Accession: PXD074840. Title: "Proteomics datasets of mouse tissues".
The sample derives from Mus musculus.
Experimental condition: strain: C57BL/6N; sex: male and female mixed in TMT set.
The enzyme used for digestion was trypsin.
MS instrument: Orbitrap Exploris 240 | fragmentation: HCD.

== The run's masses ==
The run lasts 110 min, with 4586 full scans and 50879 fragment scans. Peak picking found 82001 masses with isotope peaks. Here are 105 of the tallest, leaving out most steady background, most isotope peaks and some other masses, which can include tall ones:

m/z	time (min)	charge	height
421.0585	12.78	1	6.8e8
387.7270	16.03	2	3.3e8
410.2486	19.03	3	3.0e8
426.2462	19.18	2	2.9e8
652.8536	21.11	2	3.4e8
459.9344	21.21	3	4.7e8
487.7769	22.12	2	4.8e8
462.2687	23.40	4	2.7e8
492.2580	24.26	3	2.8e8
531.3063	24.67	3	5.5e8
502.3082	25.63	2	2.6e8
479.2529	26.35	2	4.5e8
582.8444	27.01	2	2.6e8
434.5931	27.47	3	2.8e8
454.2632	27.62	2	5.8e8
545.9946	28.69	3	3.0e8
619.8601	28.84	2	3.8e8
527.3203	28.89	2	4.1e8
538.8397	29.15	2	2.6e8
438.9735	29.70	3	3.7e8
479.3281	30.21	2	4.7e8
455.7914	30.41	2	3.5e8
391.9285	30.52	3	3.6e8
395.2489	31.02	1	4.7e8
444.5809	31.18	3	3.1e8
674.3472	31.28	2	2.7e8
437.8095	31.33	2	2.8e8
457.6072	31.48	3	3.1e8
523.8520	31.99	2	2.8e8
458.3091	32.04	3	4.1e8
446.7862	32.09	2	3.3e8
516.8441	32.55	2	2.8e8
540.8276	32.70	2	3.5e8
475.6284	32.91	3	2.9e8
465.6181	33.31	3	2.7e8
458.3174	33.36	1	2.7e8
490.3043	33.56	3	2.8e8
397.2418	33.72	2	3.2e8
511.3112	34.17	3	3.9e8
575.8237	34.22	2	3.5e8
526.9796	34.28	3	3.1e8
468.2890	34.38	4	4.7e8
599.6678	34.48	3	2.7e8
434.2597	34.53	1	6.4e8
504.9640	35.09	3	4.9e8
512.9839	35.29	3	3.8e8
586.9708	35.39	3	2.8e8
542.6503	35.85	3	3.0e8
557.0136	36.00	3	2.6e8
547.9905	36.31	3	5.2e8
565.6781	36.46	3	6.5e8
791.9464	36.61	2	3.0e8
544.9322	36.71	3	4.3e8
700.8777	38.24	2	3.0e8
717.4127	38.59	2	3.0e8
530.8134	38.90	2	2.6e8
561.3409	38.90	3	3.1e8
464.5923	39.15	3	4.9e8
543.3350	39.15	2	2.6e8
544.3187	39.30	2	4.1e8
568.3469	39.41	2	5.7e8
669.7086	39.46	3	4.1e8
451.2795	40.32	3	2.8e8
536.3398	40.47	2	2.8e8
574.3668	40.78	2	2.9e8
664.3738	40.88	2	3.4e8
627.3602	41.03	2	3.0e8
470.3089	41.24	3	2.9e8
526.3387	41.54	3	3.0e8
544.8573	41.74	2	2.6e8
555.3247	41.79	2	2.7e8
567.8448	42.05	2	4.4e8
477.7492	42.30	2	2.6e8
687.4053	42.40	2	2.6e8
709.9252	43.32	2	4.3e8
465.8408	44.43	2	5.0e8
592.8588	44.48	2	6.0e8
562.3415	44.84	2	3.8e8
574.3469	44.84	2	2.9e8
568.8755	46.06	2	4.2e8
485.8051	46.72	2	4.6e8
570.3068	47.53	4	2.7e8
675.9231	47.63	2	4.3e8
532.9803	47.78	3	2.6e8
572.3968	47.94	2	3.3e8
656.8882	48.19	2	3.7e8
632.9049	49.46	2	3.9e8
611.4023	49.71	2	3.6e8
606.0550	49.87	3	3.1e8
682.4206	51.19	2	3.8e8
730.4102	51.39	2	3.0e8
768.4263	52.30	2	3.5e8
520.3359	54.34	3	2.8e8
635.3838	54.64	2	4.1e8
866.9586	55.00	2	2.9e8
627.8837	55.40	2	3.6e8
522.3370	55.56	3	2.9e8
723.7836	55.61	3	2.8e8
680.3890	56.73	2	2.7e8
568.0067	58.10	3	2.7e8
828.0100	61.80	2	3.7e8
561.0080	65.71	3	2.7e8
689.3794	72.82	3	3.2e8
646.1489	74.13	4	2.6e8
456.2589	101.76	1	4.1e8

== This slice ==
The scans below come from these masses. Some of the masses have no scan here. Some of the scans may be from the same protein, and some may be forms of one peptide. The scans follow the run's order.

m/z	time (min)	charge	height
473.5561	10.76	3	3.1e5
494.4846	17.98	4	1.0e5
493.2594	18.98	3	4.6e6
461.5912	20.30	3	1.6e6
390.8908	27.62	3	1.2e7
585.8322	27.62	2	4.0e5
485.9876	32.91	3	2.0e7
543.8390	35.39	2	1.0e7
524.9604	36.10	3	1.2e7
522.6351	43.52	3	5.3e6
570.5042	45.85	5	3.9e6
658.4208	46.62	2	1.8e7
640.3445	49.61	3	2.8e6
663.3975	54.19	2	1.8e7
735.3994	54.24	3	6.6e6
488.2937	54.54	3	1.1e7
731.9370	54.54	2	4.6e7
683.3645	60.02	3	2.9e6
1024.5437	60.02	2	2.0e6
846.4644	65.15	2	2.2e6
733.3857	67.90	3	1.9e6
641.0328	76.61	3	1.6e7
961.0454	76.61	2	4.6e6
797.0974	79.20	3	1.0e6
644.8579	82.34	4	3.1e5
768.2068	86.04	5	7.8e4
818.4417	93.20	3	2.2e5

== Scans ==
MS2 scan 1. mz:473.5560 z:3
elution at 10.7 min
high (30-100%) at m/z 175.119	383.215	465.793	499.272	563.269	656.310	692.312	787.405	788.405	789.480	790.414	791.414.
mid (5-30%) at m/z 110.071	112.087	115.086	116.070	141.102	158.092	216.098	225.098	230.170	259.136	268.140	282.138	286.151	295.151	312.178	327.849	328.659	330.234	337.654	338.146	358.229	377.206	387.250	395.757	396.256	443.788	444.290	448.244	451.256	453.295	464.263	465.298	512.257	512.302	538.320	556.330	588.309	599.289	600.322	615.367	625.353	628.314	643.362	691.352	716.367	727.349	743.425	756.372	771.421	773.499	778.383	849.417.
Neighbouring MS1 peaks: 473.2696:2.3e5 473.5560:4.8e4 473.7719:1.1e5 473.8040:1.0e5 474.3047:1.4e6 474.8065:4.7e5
First choice: (tmt)-M(ox)ADEAGSEAHR (prob. 99%)
From: Fibrinogen alpha chain (Fga, E9PV24)
Fragment ions: H immonium = 110.07; R-NH3 immonium = 112.09; y1-NH3 = 158.09; y1 = 175.12; AGS internal = 216.10; whole tag = 230.17; y2-NH3 = 295.15; y2 = 312.18; y6^2 = 328.66; EAH internal = 338.15; b1 = 377.21; y3 = 383.22; b2 = 448.24; b3-CH4SO = 499.27; y4 = 512.26; b3 = 563.27; y5 = 599.29; b4-CH4SO = 628.31; y6 = 656.31; b4 = 692.31; y7 = 727.35; b6-CH4SO = 756.37

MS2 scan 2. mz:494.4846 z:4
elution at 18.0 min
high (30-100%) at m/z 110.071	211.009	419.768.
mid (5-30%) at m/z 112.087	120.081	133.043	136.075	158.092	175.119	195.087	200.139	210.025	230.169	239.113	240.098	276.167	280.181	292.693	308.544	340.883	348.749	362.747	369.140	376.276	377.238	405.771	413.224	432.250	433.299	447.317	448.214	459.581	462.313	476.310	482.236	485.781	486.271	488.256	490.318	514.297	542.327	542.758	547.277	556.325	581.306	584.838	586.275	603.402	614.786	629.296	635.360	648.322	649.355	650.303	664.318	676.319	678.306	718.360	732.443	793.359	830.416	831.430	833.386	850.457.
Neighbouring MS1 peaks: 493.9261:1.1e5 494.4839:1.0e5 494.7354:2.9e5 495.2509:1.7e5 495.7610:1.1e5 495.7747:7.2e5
First choice: (tmt)-MADEAGSEAHREGETR (prob. 99%)
From: Fibrinogen alpha chain (Fga, E9PV24)
Fragment ions: H immonium = 110.07; R-NH3 immonium = 112.09; y1-NH3 = 158.09; y1 = 175.12; whole tag = 230.17; y2 = 276.17; b2 = 432.25; y9^2 = 542.76; b3 = 547.28; y10^2 = 586.28; b10^2 = 614.79; a4 = 648.32; y12^2 = 650.30; b4 = 676.32

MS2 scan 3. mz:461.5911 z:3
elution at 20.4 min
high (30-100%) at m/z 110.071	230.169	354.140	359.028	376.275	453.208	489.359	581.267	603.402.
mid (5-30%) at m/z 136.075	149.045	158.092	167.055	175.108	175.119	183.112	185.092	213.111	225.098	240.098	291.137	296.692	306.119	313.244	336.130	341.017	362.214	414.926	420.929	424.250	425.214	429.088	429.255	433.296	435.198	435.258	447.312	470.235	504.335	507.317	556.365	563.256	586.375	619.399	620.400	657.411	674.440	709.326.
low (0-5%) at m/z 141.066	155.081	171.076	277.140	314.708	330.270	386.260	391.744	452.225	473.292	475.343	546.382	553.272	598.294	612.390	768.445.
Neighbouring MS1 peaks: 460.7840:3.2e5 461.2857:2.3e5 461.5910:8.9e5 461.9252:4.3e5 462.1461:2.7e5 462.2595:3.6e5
First choice: HSEVQQANLK(tmt) (prob. 99%)
From: Coatomer subunit beta' (Copb2, O55029)
Fragment ions: H immonium = 110.07; b2 = 225.10; whole tag = 230.17; b5^2 = 291.14; b3-H2O = 336.13; b3 = 354.14; y1 = 376.28; a4 = 425.21; b4-H2O = 435.20; b4 = 453.21; y2 = 489.36; a5 = 553.27; b5-H2O = 563.26; b5 = 581.27; y3-NH3 = 586.38; y3 = 603.40; y4-NH3 = 657.41; y4 = 674.44; b6 = 709.33

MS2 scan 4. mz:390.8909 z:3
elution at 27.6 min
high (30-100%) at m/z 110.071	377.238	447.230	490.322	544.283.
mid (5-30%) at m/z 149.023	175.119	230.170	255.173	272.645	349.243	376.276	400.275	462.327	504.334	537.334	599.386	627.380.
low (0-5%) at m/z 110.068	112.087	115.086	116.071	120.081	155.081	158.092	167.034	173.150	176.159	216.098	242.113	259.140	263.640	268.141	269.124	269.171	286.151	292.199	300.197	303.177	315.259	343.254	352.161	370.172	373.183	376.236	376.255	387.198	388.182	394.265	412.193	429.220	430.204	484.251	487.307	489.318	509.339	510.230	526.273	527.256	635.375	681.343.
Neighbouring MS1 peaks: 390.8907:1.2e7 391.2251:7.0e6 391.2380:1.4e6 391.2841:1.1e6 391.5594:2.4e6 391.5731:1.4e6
First choice: (tmt)-FLHPGSQR (prob. 99%)
From: Glutathione S-transferase A2 (Gsta2, P10648)
Fragment ions: H immonium = 110.07; R-NH3 immonium = 112.09; F immonium = 120.08; PG internal = 155.08; y1-NH3 = 158.09; y1 = 175.12; SQ internal = 216.10; whole tag = 230.17; PGS internal = 242.11; y5-H2O^2 = 263.64; y5^2 = 272.65; y2-NH3 = 286.15; y2 = 303.18; a1 = 349.24; PGSQ internal = 370.17; y3-NH3 = 373.18; b1 = 377.24; y4-H2O = 429.22; y4-NH3 = 430.20; y4 = 447.23; a2 = 462.33; b2 = 490.32; y5-H2O = 526.27; y5-NH3 = 527.26; y5 = 544.28; a3 = 599.39; b3 = 627.38; y6 = 681.34

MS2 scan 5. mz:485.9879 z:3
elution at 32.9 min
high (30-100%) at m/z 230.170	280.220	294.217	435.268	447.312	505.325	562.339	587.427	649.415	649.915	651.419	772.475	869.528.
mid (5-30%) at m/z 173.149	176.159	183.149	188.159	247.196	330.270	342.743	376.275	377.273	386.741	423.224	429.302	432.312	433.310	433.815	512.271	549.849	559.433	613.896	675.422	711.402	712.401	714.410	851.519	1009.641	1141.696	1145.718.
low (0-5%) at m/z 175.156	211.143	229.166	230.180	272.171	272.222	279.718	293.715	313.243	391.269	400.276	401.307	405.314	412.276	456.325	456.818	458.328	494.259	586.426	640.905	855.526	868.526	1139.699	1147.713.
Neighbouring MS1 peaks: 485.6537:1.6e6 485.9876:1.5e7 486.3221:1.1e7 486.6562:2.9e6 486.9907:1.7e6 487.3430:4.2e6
First choice: (tmt)-K(tmt)PPLDAK(tmt) (prob. 99%)
From: Glutathione S-transferase A2 (Gsta2, P10648)
Fragment ions: PL-CO internal = 183.15; PL internal = 211.14; whole tag = 230.17; b1^2 = 294.22; b2^2 = 342.74; y1 = 376.28; y5^2 = 386.74; b3^2 = 391.27; PPLD internal = 423.22; y2-H2O = 429.30; y6^2 = 435.27; y2 = 447.31; PPLDA internal = 494.26; b5^2 = 505.33; a1 = 559.43; y3 = 562.34; b1 = 587.43; y4 = 675.42; y5 = 772.48; y6-H2O = 851.52; y6 = 869.53; b5 = 1009.64

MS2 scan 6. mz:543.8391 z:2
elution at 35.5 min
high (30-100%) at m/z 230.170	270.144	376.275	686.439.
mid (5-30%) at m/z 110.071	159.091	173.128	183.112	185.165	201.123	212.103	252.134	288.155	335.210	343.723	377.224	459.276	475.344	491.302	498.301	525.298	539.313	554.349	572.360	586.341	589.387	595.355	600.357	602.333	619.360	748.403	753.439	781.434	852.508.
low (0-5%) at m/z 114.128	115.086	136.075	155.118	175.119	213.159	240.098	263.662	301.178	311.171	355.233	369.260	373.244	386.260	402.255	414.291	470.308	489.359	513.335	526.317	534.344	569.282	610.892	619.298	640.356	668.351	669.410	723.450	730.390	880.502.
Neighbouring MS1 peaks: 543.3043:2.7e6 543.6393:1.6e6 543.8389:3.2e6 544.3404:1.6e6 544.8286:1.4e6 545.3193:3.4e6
First choice: ISSLPNVK(tmt) (prob. 99%)
From: Glutathione S-transferase A2 (Gsta2, P10648) (or a close relative)
Fragment ions: a2 = 173.13; b2-H2O = 183.11; b2 = 201.12; PN internal = 212.10; whole tag = 230.17; b3-H2O = 270.14; b3 = 288.16; PNV internal = 311.17; y4-NH3^2 = 335.21; y4^2 = 343.72; y1 = 376.28; y2 = 475.34; y3-NH3 = 572.36; y3 = 589.39; y4-NH3 = 669.41; y4 = 686.44

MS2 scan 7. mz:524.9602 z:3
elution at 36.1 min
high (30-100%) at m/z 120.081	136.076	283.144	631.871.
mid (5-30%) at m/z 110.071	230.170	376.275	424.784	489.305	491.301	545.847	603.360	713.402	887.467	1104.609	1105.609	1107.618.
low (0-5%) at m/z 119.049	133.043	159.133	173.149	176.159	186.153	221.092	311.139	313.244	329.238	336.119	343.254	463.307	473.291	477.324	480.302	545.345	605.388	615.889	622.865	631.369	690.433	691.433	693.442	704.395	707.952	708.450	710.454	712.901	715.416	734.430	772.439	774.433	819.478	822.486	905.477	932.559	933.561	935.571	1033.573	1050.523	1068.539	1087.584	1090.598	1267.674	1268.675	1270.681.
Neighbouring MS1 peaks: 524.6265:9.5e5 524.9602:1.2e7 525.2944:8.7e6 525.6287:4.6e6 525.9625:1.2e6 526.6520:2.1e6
First choice: FYGDLEK(tmt)DK(tmt) (prob. 99%)
From: Calreticulin (Calr, P14211)
Fragment ions: F immonium = 120.08; Y immonium = 136.08; YG internal = 221.09; whole tag = 230.17; a2 = 283.14; b2 = 311.14; YGD internal = 336.12; y1 = 376.28; y3^2 = 424.78; y2-H2O = 473.29; y4-H2O^2 = 480.30; y4^2 = 489.31; y2 = 491.30; y5^2 = 545.85; y6^2 = 603.36; y7-H2O^2 = 622.87; y7^2 = 631.87; y8-H2O^2 = 704.40; y8^2 = 713.40; DLEK(tmt) internal = 715.42

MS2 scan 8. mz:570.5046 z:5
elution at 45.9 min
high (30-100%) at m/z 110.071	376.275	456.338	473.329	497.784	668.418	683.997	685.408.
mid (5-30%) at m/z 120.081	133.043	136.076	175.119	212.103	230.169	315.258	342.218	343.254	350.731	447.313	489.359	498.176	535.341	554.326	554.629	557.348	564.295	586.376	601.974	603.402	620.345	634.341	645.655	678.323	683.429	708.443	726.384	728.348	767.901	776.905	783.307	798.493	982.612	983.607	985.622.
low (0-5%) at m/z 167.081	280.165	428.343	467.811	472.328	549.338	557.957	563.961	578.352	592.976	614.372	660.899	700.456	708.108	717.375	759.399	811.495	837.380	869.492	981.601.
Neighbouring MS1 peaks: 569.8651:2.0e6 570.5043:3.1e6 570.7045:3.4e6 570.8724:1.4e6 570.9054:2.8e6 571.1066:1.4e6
First choice: (tmt)-K(tmt)YEDIC(cam)PSTHNMDVPNIK(tmt) (prob. 99%)
From: Eukaryotic translation initiation factor 5A-1 (Eif5a, P63242) (or a close relative)
Fragment ions: H immonium = 110.07; C(cam) immonium = 133.04; Y immonium = 136.08; PN internal = 212.10; whole tag = 230.17; y4-NH3^2 = 342.22; y4^2 = 350.73; y1 = 376.28; y2-NH3 = 472.33; y2 = 489.36; b4^2 = 497.78; HNMD internal = 498.18; b5^2 = 554.33; b10^3 = 563.96; b10^3+i = 564.30; y3-NH3 = 586.38; b11^3 = 601.97; y3 = 603.40; b6^2 = 634.34; b12^3 = 645.66; y4-NH3 = 683.43; b13^3 = 684.00; y4 = 700.46; b8-H2O^2 = 717.38; b8^2 = 726.38; b9-H2O^2 = 767.90; b9^2 = 776.91

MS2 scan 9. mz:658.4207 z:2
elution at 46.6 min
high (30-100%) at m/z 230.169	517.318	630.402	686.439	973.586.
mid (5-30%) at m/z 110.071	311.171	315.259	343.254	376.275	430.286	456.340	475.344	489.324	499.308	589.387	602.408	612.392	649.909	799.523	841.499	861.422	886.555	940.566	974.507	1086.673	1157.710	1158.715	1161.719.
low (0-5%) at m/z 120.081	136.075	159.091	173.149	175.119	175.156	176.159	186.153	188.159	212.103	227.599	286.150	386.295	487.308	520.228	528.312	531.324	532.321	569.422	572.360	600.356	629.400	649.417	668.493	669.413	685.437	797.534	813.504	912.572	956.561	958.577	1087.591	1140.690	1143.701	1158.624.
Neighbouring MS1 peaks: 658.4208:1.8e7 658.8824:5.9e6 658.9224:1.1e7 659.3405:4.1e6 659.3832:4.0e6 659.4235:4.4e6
Compared with scan 6, the neutral mass is about 229.16 Da heavier. Recurring here: scan 6's y1, y2, y3 and y4. Moved by the same mass: scan 6's b2 to 430.29, b3 to 517.32.
First choice: (tmt)-ISSLPNVK(tmt) (prob. 99%)
From: Glutathione S-transferase A2 (Gsta2, P10648) (or a close relative)
Fragment ions: PN internal = 212.10; whole tag = 230.17; PNV internal = 311.17; a1 = 315.26; b1 = 343.25; y1 = 376.28; b2 = 430.29; y2 = 475.34; a3 = 489.32; b3-H2O = 499.31; b3 = 517.32; y3-NH3 = 572.36; y3 = 589.39; a4 = 602.41; b4-H2O = 612.39; b4 = 630.40; p-H2O^2 = 649.42; p-NH3^2 = 649.91; y4-NH3 = 669.41; y4 = 686.44; y5 = 799.52; a6 = 813.50; b6 = 841.50; y6 = 886.56; a7 = 912.57; b7 = 940.57; y7-NH3 = 956.56; y7 = 973.59
Probably co-isolated: (tmt)-LIIVEGC(cam)QR/2 at m/z 658.88, with y1 = 175.12; b2 = 456.34; y4 = 520.23; b3 = 569.42; b4 = 668.49; b5 = 797.53; y7 = 861.42; y8 = 974.51

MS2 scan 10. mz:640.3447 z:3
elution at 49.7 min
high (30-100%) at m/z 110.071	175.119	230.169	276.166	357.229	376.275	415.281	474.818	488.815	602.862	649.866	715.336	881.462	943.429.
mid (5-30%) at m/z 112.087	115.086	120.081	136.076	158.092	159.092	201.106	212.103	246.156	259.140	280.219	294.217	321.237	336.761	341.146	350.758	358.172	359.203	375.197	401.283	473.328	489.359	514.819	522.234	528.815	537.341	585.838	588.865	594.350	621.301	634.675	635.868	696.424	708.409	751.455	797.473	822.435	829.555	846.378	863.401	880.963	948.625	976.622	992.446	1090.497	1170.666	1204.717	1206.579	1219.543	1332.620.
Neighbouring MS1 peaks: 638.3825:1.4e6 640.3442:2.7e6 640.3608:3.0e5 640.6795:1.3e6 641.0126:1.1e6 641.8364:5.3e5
First choice: (tmt)-IRVDTLENQVMDTR (prob. 99%)
From: Glutathione S-transferase Mu 3 (Gstm3, P19639)
Fragment ions: R-NH3 immonium = 112.09; y1-NH3 = 158.09; y1 = 175.12; whole tag = 230.17; y2-NH3 = 259.14; y2 = 276.17; b4^2 = 357.23; y4 = 522.23; b7^2 = 528.82; b8^2 = 585.84; y5 = 621.30; p-NH3^3 = 634.68; b9^2 = 649.87; b4-NH3 = 696.42; b5-NH3 = 797.47; b12^2 = 822.44; y7-NH3 = 846.38; y7 = 863.40; y8 = 992.45; b8 = 1170.67; y10 = 1206.58

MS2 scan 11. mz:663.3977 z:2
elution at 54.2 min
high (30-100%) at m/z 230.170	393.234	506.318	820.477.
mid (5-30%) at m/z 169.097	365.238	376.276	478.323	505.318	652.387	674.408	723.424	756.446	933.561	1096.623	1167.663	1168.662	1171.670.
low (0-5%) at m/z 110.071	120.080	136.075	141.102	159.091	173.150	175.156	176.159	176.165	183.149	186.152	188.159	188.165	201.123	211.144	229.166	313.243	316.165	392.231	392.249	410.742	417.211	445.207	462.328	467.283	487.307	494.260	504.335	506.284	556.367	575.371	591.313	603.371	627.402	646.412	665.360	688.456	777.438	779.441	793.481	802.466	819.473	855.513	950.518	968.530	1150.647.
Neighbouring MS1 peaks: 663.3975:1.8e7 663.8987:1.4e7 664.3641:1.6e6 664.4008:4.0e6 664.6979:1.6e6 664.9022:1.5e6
First choice: (tmt)-YLPAFEK(tmt) (prob. 99%)
From: Glutathione S-transferase A2 (Gsta2, P10648) (or a close relative)
Fragment ions: F immonium = 120.08; Y immonium = 136.08; PA-CO internal = 141.10; PA internal = 169.10; LP-CO internal = 183.15; LP internal = 211.14; whole tag = 230.17; PAF internal = 316.17; a1 = 365.24; y1 = 376.28; b1 = 393.23; y5^2 = 410.74; PAFE internal = 445.21; y6^2 = 467.28; a2 = 478.32; y2-H2O = 487.31; y2 = 505.32; b2 = 506.32; a3 = 575.37; b3 = 603.37; a4 = 646.41; y3 = 652.39; b4 = 674.41; y4 = 723.42; y5-H2O = 802.47; y5 = 820.48; y6 = 933.56; b6 = 950.52

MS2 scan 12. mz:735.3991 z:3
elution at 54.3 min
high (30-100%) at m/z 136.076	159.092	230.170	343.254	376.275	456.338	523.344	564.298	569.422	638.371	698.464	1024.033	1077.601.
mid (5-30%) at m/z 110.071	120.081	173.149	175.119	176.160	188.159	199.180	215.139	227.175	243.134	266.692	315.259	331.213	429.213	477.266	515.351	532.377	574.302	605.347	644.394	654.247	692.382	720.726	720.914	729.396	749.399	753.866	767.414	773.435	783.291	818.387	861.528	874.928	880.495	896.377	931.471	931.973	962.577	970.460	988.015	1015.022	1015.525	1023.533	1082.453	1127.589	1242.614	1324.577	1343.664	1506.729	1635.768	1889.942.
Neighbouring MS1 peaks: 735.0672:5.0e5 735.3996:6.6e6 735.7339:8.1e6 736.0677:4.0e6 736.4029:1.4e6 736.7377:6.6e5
First choice: (tmt)-LLLEYTDSSYEEK(tmt)R (prob. 99%)
From: Glutathione S-transferase Mu 3 (Gstm3, P19639)
Fragment ions: Y immonium = 136.08; y1 = 175.12; LL-CO internal = 199.18; LE-CO internal = 215.14; LL internal = 227.18; whole tag = 230.17; LE internal = 243.13; y2^2 = 266.69; a1 = 315.26; y3^2 = 331.21; b1 = 343.25; b2 = 456.34; y5^2 = 477.27; y2-NH3 = 515.35; y2 = 532.38; y7^2 = 564.30; b3 = 569.42; y3-NH3 = 644.39; b4 = 698.46; p-H2O^3 = 729.40; y10^2 = 753.87; y4-NH3 = 773.44; y11^2 = 818.39; b5 = 861.53; y12^2 = 874.93; y13^2 = 931.47; y13^2+i = 931.97; b6 = 962.58; y6-NH3 = 1023.53; b7 = 1077.60; y7 = 1127.59; y8 = 1242.61; y9 = 1343.66; y10 = 1506.73; y11 = 1635.77

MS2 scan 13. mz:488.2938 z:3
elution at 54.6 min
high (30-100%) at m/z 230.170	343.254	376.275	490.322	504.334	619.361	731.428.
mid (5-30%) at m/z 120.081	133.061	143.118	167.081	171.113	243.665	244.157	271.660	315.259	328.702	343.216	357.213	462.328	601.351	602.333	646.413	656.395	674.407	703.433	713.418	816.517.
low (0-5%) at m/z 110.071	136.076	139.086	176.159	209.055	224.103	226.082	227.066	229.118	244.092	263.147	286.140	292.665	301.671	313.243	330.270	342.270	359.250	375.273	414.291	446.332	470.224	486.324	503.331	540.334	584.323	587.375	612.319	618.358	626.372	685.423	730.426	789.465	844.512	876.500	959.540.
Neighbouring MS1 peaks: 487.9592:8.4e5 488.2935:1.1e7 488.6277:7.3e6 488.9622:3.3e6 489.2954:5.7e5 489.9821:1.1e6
First choice: (tmt)-LFPSGLDQK(tmt) (prob. 99%)
From: Calreticulin (Calr, P14211)
Fragment ions: F immonium = 120.08; GL-CO internal = 143.12; GL internal = 171.11; LD internal = 229.12; whole tag = 230.17; DQ internal = 244.09; y2-NH3^2 = 244.16; GLD internal = 286.14; y3-NH3^2 = 301.67; a1 = 315.26; b1 = 343.25; y1-NH3 = 359.25; y1 = 376.28; a2 = 462.33; PSGLD internal = 470.22; y2-H2O = 486.32; b2 = 490.32; y2 = 504.33; b3 = 587.38; y3-H2O = 601.35; y3-NH3 = 602.33; y3 = 619.36; a4 = 646.41; b4-H2O = 656.40; b4 = 674.41; a5 = 703.43; b5-H2O = 713.42; b5 = 731.43; y5 = 789.47; a6 = 816.52; b6 = 844.51; y6 = 876.50; b7 = 959.54

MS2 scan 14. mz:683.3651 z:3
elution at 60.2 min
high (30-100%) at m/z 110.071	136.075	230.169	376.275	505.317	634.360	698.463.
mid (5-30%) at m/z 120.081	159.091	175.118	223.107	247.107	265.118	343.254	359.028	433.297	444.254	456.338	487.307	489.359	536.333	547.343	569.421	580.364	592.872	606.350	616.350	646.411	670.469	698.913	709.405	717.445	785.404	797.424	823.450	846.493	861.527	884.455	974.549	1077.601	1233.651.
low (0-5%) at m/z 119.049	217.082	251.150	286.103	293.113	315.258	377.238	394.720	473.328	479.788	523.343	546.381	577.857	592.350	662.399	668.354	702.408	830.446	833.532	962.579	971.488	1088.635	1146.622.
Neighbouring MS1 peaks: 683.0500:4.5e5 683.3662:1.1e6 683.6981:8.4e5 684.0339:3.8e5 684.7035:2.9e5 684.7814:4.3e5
Compared with scan 12, the neutral mass is about 156.10 Da lighter. Shared peaks include that scan's b1, b2, b3, b4, b5, b6 and b7. Moved by the same mass: that scan's y2 to 376.28 (y1 here), y7 to 971.49 (y6 here).
First choice: (tmt)-LLLEYTDSSYEEK(tmt) (prob. 99%)
From: Glutathione S-transferase Mu 3 (Gstm3, P19639)
Fragment ions: Y immonium = 136.08; TD internal = 217.08; whole tag = 230.17; YT-H2O internal = 247.11; YT internal = 265.12; EY internal = 293.11; a1 = 315.26; b1 = 343.25; y1 = 376.28; b2 = 456.34; y2-H2O = 487.31; y2 = 505.32; b3 = 569.42; y3-H2O = 616.35; y3 = 634.36; a4 = 670.47; b4 = 698.46; y4 = 797.42; a5 = 833.53; b5 = 861.53; y5 = 884.46; b6 = 962.58; y6 = 971.49; b7 = 1077.60; b8-H2O = 1146.62; b9-H2O = 1233.65

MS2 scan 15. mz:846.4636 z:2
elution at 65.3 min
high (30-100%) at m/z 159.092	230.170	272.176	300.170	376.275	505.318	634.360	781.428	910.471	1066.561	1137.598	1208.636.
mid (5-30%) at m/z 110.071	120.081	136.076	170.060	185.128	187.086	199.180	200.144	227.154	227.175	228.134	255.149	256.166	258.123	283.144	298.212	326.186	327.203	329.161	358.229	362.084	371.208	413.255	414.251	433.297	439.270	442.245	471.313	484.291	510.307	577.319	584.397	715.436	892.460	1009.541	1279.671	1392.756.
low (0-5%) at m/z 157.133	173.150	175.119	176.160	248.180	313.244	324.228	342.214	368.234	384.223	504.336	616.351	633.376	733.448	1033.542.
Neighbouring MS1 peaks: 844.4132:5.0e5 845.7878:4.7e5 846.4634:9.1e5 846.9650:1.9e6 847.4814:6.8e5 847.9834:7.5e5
First choice: WLLAAAGVEFEEK(tmt) (prob. 99%)
From: Glutathione S-transferase A2 (Gsta2, P10648) (or a close relative)
Fragment ions: F immonium = 120.08; LA-CO internal = 157.13; W immonium = 159.09; LA internal = 185.13; LL-CO internal = 199.18; LL internal = 227.18; AGV internal = 228.13; whole tag = 230.17; LAA internal = 256.17; a2 = 272.18; LLA internal = 298.21; b2 = 300.17; LAAA internal = 327.20; y1 = 376.28; b3 = 413.26; b4 = 484.29; y2 = 505.32; y3-H2O = 616.35; y3 = 634.36; y4 = 781.43; y5-H2O = 892.46; y5 = 910.47; y6 = 1009.54; y7 = 1066.56; y8 = 1137.60; y9 = 1208.64; y10 = 1279.67; y11 = 1392.76

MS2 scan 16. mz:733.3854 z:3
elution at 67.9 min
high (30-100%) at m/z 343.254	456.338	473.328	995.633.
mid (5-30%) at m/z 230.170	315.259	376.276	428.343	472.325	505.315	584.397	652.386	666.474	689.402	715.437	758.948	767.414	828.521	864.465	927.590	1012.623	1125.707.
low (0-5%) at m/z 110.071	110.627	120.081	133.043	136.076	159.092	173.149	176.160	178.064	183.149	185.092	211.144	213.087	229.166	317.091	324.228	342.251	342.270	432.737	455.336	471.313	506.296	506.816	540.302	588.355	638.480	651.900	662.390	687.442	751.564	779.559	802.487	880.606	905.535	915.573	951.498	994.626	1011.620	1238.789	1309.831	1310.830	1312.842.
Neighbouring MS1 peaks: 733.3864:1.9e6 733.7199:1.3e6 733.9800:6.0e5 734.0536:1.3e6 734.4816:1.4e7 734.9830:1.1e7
First choice: (tmt)-IQLMIVC(cam)C(cam)SPDFEK(tmt) (prob. 99%)
From: Glutathione S-transferase Mu 3 (Gstm3, P19639)
Fragment ions: F immonium = 120.08; C(cam) immonium = 133.04; whole tag = 230.17; a1 = 315.26; b1 = 343.25; y1 = 376.28; y5^2 = 432.74; b2 = 471.31; y2 = 505.32; b3 = 584.40; y3 = 652.39; a4 = 687.44; b4 = 715.44; y4 = 767.41; b5 = 828.52; y5 = 864.47; b6 = 927.59; y6 = 951.50

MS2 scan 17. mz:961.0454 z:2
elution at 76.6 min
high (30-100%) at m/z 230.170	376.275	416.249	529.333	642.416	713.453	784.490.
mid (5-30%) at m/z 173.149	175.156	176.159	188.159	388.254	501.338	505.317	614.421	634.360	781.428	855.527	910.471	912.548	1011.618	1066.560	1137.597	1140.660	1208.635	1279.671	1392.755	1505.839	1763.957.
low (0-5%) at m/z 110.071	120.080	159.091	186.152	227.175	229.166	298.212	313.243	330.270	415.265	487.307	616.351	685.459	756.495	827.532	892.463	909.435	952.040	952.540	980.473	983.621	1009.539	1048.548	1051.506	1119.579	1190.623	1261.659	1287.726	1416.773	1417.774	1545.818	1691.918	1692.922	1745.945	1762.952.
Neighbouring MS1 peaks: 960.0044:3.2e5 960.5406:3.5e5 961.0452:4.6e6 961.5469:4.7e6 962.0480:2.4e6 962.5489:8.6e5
Compared with scan 15, this peptide measures about 229.16 Da heavier. Recurring here: that scan's y4, y5, y6, y7, y8, y9, y10 and y11. Moved by the same mass: that scan's b2 to 529.33, b3 to 642.42, b4 to 713.45.
First choice: (tmt)-WLLAAAGVEFEEK(tmt) (prob. 99%)
From: Glutathione S-transferase A2 (Gsta2, P10648) (or a close relative)
Fragment ions: F immonium = 120.08; W immonium = 159.09; LL internal = 227.18; whole tag = 230.17; LLA internal = 298.21; y1 = 376.28; a1 = 388.25; b1 = 416.25; y2-H2O = 487.31; a2 = 501.34; y2 = 505.32; b2 = 529.33; a3 = 614.42; y3-H2O = 616.35; y3 = 634.36; b3 = 642.42; a4 = 685.46; b4 = 713.45; a5 = 756.50; y4 = 781.43; b5 = 784.49; a6 = 827.53; b6 = 855.53; y5-H2O = 892.46; y5 = 910.47; b7 = 912.55; p-H2O^2 = 952.04; p-H2O^2+i = 952.54; a8 = 983.62; y6 = 1009.54; b8 = 1011.62; y7-H2O = 1048.55; y7 = 1066.56; y8-H2O = 1119.58; y8 = 1137.60; b9 = 1140.66; y9-H2O = 1190.62; y9 = 1208.64; y10-H2O = 1261.66; y10 = 1279.67; b10 = 1287.73; y11 = 1392.76; b11 = 1416.77; b11+i = 1417.77; y12 = 1505.84; b12 = 1545.82

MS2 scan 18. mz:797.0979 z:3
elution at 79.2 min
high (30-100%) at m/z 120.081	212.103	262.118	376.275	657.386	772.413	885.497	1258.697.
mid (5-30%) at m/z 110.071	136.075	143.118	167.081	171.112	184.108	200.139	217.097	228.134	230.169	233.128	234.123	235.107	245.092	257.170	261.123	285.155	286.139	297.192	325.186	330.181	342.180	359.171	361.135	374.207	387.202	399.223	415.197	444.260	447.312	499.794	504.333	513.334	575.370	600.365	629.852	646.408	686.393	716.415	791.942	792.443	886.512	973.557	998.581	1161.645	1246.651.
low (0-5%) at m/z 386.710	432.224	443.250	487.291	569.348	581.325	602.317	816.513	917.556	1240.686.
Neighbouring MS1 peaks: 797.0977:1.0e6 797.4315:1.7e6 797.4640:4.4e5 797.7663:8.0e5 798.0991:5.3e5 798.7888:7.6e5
First choice: FNLGLDFPNLPYLIDGSHK(tmt) (prob. 99%)
From: Glutathione S-transferase Mu 3 (Gstm3, P19639)
Fragment ions: H immonium = 110.07; F immonium = 120.08; Y immonium = 136.08; LG-CO internal = 143.12; LG internal = 171.11; PN-CO internal = 184.11; NL-CO internal = 200.14; PN internal = 212.10; NL internal = 228.13; whole tag = 230.17; PY-CO internal = 233.13; a2 = 234.12; b2-NH3 = 245.09; y2^2 = 257.17; PY internal = 261.12; b2 = 262.12; NLG internal = 285.16; GLD internal = 286.14; PNL internal = 325.19; FPN internal = 359.17; LPY internal = 374.21; y1 = 376.28; y5^2 = 386.71; LGLD internal = 399.22; b4-NH3 = 415.20; b4 = 432.22; y6^2 = 443.25; LPYL internal = 487.29; y7^2 = 499.79; y2 = 513.33; y8^2 = 581.33; y3 = 600.37; PYLID internal = 602.32; y9^2 = 629.85; y4 = 657.39; y10^2 = 686.39; y5 = 772.41; y12^2 = 791.94; y12^2+i = 792.44; y6 = 885.50; y7 = 998.58; y8 = 1161.65; y9-H2O = 1240.69; y9 = 1258.70

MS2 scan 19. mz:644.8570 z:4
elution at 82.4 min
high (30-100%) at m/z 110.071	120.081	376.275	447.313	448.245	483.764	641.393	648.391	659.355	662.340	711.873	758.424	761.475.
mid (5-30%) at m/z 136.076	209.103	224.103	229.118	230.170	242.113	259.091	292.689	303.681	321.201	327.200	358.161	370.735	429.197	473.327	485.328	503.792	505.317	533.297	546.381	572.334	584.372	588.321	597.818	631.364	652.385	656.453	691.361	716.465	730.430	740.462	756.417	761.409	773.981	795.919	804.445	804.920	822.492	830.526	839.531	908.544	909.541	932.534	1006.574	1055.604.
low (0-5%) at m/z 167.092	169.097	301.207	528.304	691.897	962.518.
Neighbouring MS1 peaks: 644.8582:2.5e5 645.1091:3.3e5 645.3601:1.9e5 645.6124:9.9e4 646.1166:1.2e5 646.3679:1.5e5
First choice: (tmt)-ATEGAVHAVEEVVSEVVGHAK(tmt) (prob. 99%)
From: Protein FAM25A (Fam25a, Q8CF02)
Fragment ions: H immonium = 110.07; HA internal = 209.10; VE internal = 229.12; whole tag = 230.17; EE internal = 259.09; y3^2 = 292.69; b1 = 301.21; y4^2 = 321.20; VEE internal = 358.16; y5^2 = 370.74; y1 = 376.28; AVEE internal = 429.20; y2 = 447.31; b7^2 = 448.25; b8^2 = 483.76; y8^2 = 528.30; b9^2 = 533.30; y3 = 584.37; b4 = 588.32; b10^2 = 597.82; a5 = 631.36; y4 = 641.39; b5 = 659.36; b11^2 = 662.34; y11^2 = 691.90; b12^2 = 711.87; a6 = 730.43; y5 = 740.46; y12^2 = 756.42; b6 = 758.42; b13^2 = 761.41; b14-H2O^2 = 795.92; b14^2 = 804.92; y6 = 839.53; y8 = 1055.60

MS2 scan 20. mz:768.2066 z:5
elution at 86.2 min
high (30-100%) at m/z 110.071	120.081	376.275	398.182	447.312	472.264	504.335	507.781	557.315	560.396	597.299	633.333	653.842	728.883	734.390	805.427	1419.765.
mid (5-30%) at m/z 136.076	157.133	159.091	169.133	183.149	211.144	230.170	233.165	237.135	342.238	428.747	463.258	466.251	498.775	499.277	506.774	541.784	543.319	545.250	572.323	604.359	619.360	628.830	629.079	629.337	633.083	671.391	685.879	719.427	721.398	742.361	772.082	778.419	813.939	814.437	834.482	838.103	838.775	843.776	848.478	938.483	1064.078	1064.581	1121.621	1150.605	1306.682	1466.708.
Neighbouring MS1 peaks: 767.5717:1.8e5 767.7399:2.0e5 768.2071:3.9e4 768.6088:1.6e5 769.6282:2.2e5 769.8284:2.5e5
First choice: (tmt)-AIFTGHSAVVEDVAWHLLHESLFGSVADDQK(tmt) (prob. 90%)
From: Histone-binding protein RBBP7 (Rbbp7, Q60973)
Fragment ions: H immonium = 110.07; F immonium = 120.08; W immonium = 159.09; whole tag = 230.17; y1 = 376.28; b6^2 = 428.75; b7-H2O^2 = 463.26; b7^2 = 472.26; b8-H2O^2 = 498.78; b8-H2O^2+i = 499.28; y2 = 504.34; b8^2 = 507.78; b9^2 = 557.32; y3 = 619.36; b5 = 719.43; b12^2 = 728.88; y4 = 734.39; b13^2 = 778.42; y5 = 805.43; b14^2 = 813.94; b14^2+i = 814.44; b21^3 = 843.78

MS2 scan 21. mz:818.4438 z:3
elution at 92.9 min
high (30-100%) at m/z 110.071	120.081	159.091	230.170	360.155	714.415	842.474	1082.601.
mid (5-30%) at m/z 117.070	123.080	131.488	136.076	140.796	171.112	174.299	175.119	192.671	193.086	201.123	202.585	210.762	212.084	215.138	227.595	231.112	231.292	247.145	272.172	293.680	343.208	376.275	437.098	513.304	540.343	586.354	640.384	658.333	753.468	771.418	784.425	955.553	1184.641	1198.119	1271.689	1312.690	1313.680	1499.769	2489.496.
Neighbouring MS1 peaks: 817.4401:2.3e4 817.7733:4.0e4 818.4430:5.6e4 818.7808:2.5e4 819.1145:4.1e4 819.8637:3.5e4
First choice: (tmt)-GLWQQLWETPTLLWEAPR (prob. 99%)
From: Lipase maturation factor 2 (Lmf2, Q8C3X8)
Fragment ions: W immonium = 159.09; y1 = 175.12; whole tag = 230.17; y2 = 272.17; y3 = 343.21; b3 = 586.35; y5 = 658.33; b4 = 714.42; y6 = 771.42; b5 = 842.47; b6 = 955.55; y9 = 1082.60; y11 = 1312.69

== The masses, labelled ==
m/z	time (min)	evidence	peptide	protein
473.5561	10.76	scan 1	(tmt)-M(ox)ADEAGSEAHR	Fga
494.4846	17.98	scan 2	(tmt)-MADEAGSEAHREGETR	Fga
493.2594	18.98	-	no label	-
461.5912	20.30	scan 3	HSEVQQANLK(tmt)	Copb2
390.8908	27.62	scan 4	(tmt)-FLHPGSQR	Gsta2
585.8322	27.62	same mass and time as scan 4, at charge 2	(tmt)-FLHPGSQR	Gsta2
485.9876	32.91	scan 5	(tmt)-K(tmt)PPLDAK(tmt)	Gsta2
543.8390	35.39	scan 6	ISSLPNVK(tmt)	Gsta2 (or a close relative)
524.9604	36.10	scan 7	FYGDLEK(tmt)DK(tmt)	Calr
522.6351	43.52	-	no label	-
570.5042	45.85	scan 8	(tmt)-K(tmt)YEDIC(cam)PSTHNMDVPNIK(tmt)	Eif5a (or a close relative)
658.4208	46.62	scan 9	(tmt)-ISSLPNVK(tmt)	Gsta2 (or a close relative)
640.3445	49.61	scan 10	(tmt)-IRVDTLENQVMDTR	Gstm3
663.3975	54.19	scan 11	(tmt)-YLPAFEK(tmt)	Gsta2 (or a close relative)
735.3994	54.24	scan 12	(tmt)-LLLEYTDSSYEEK(tmt)R	Gstm3
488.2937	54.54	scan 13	(tmt)-LFPSGLDQK(tmt)	Calr
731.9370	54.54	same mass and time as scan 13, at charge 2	(tmt)-LFPSGLDQK(tmt)	Calr
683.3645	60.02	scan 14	(tmt)-LLLEYTDSSYEEK(tmt)	Gstm3
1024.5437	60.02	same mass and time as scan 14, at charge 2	(tmt)-LLLEYTDSSYEEK(tmt)	Gstm3
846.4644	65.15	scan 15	WLLAAAGVEFEEK(tmt)	Gsta2 (or a close relative)
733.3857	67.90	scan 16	(tmt)-IQLMIVC(cam)C(cam)SPDFEK(tmt)	Gstm3
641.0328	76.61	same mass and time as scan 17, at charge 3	(tmt)-WLLAAAGVEFEEK(tmt)	Gsta2 (or a close relative)
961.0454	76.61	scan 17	(tmt)-WLLAAAGVEFEEK(tmt)	Gsta2 (or a close relative)
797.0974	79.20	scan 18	FNLGLDFPNLPYLIDGSHK(tmt)	Gstm3
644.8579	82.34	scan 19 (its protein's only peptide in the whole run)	(tmt)-ATEGAVHAVEEVVSEVVGHAK(tmt)	Fam25a (rests on one peptide)
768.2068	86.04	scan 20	(tmt)-AIFTGHSAVVEDVAWHLLHESLFGSVADDQK(tmt)	Rbbp7
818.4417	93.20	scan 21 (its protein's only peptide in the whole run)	(tmt)-GLWQQLWETPTLLWEAPR	Lmf2 (rests on one peptide)

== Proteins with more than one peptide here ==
- Scans 1 and 2: 2 peptides of Fibrinogen alpha chain (Fga, E9PV24). These scans cover residues 525-540 of its 789 residues.
- Scans 4, 5, 6, 9, 11, 15 and 17: 5 peptides of Glutathione S-transferase A2 (Gsta2, P10648). These scans cover residues 21-33, 132-138, 188-195 and 197-211 of its 222 residues. 3 of the peptides could also come from a close relative.
- Scans 7 and 13: 2 peptides of Calreticulin (Calr, P14211). These scans cover residues 56-64 and 112-120 of its 416 residues.
- Scans 10, 12, 14, 16 and 18: 5 peptides of Glutathione S-transferase Mu 3 (Gstm3, P19639). These scans cover residues 19-32, 51-69 and 95-122 of its 218 residues.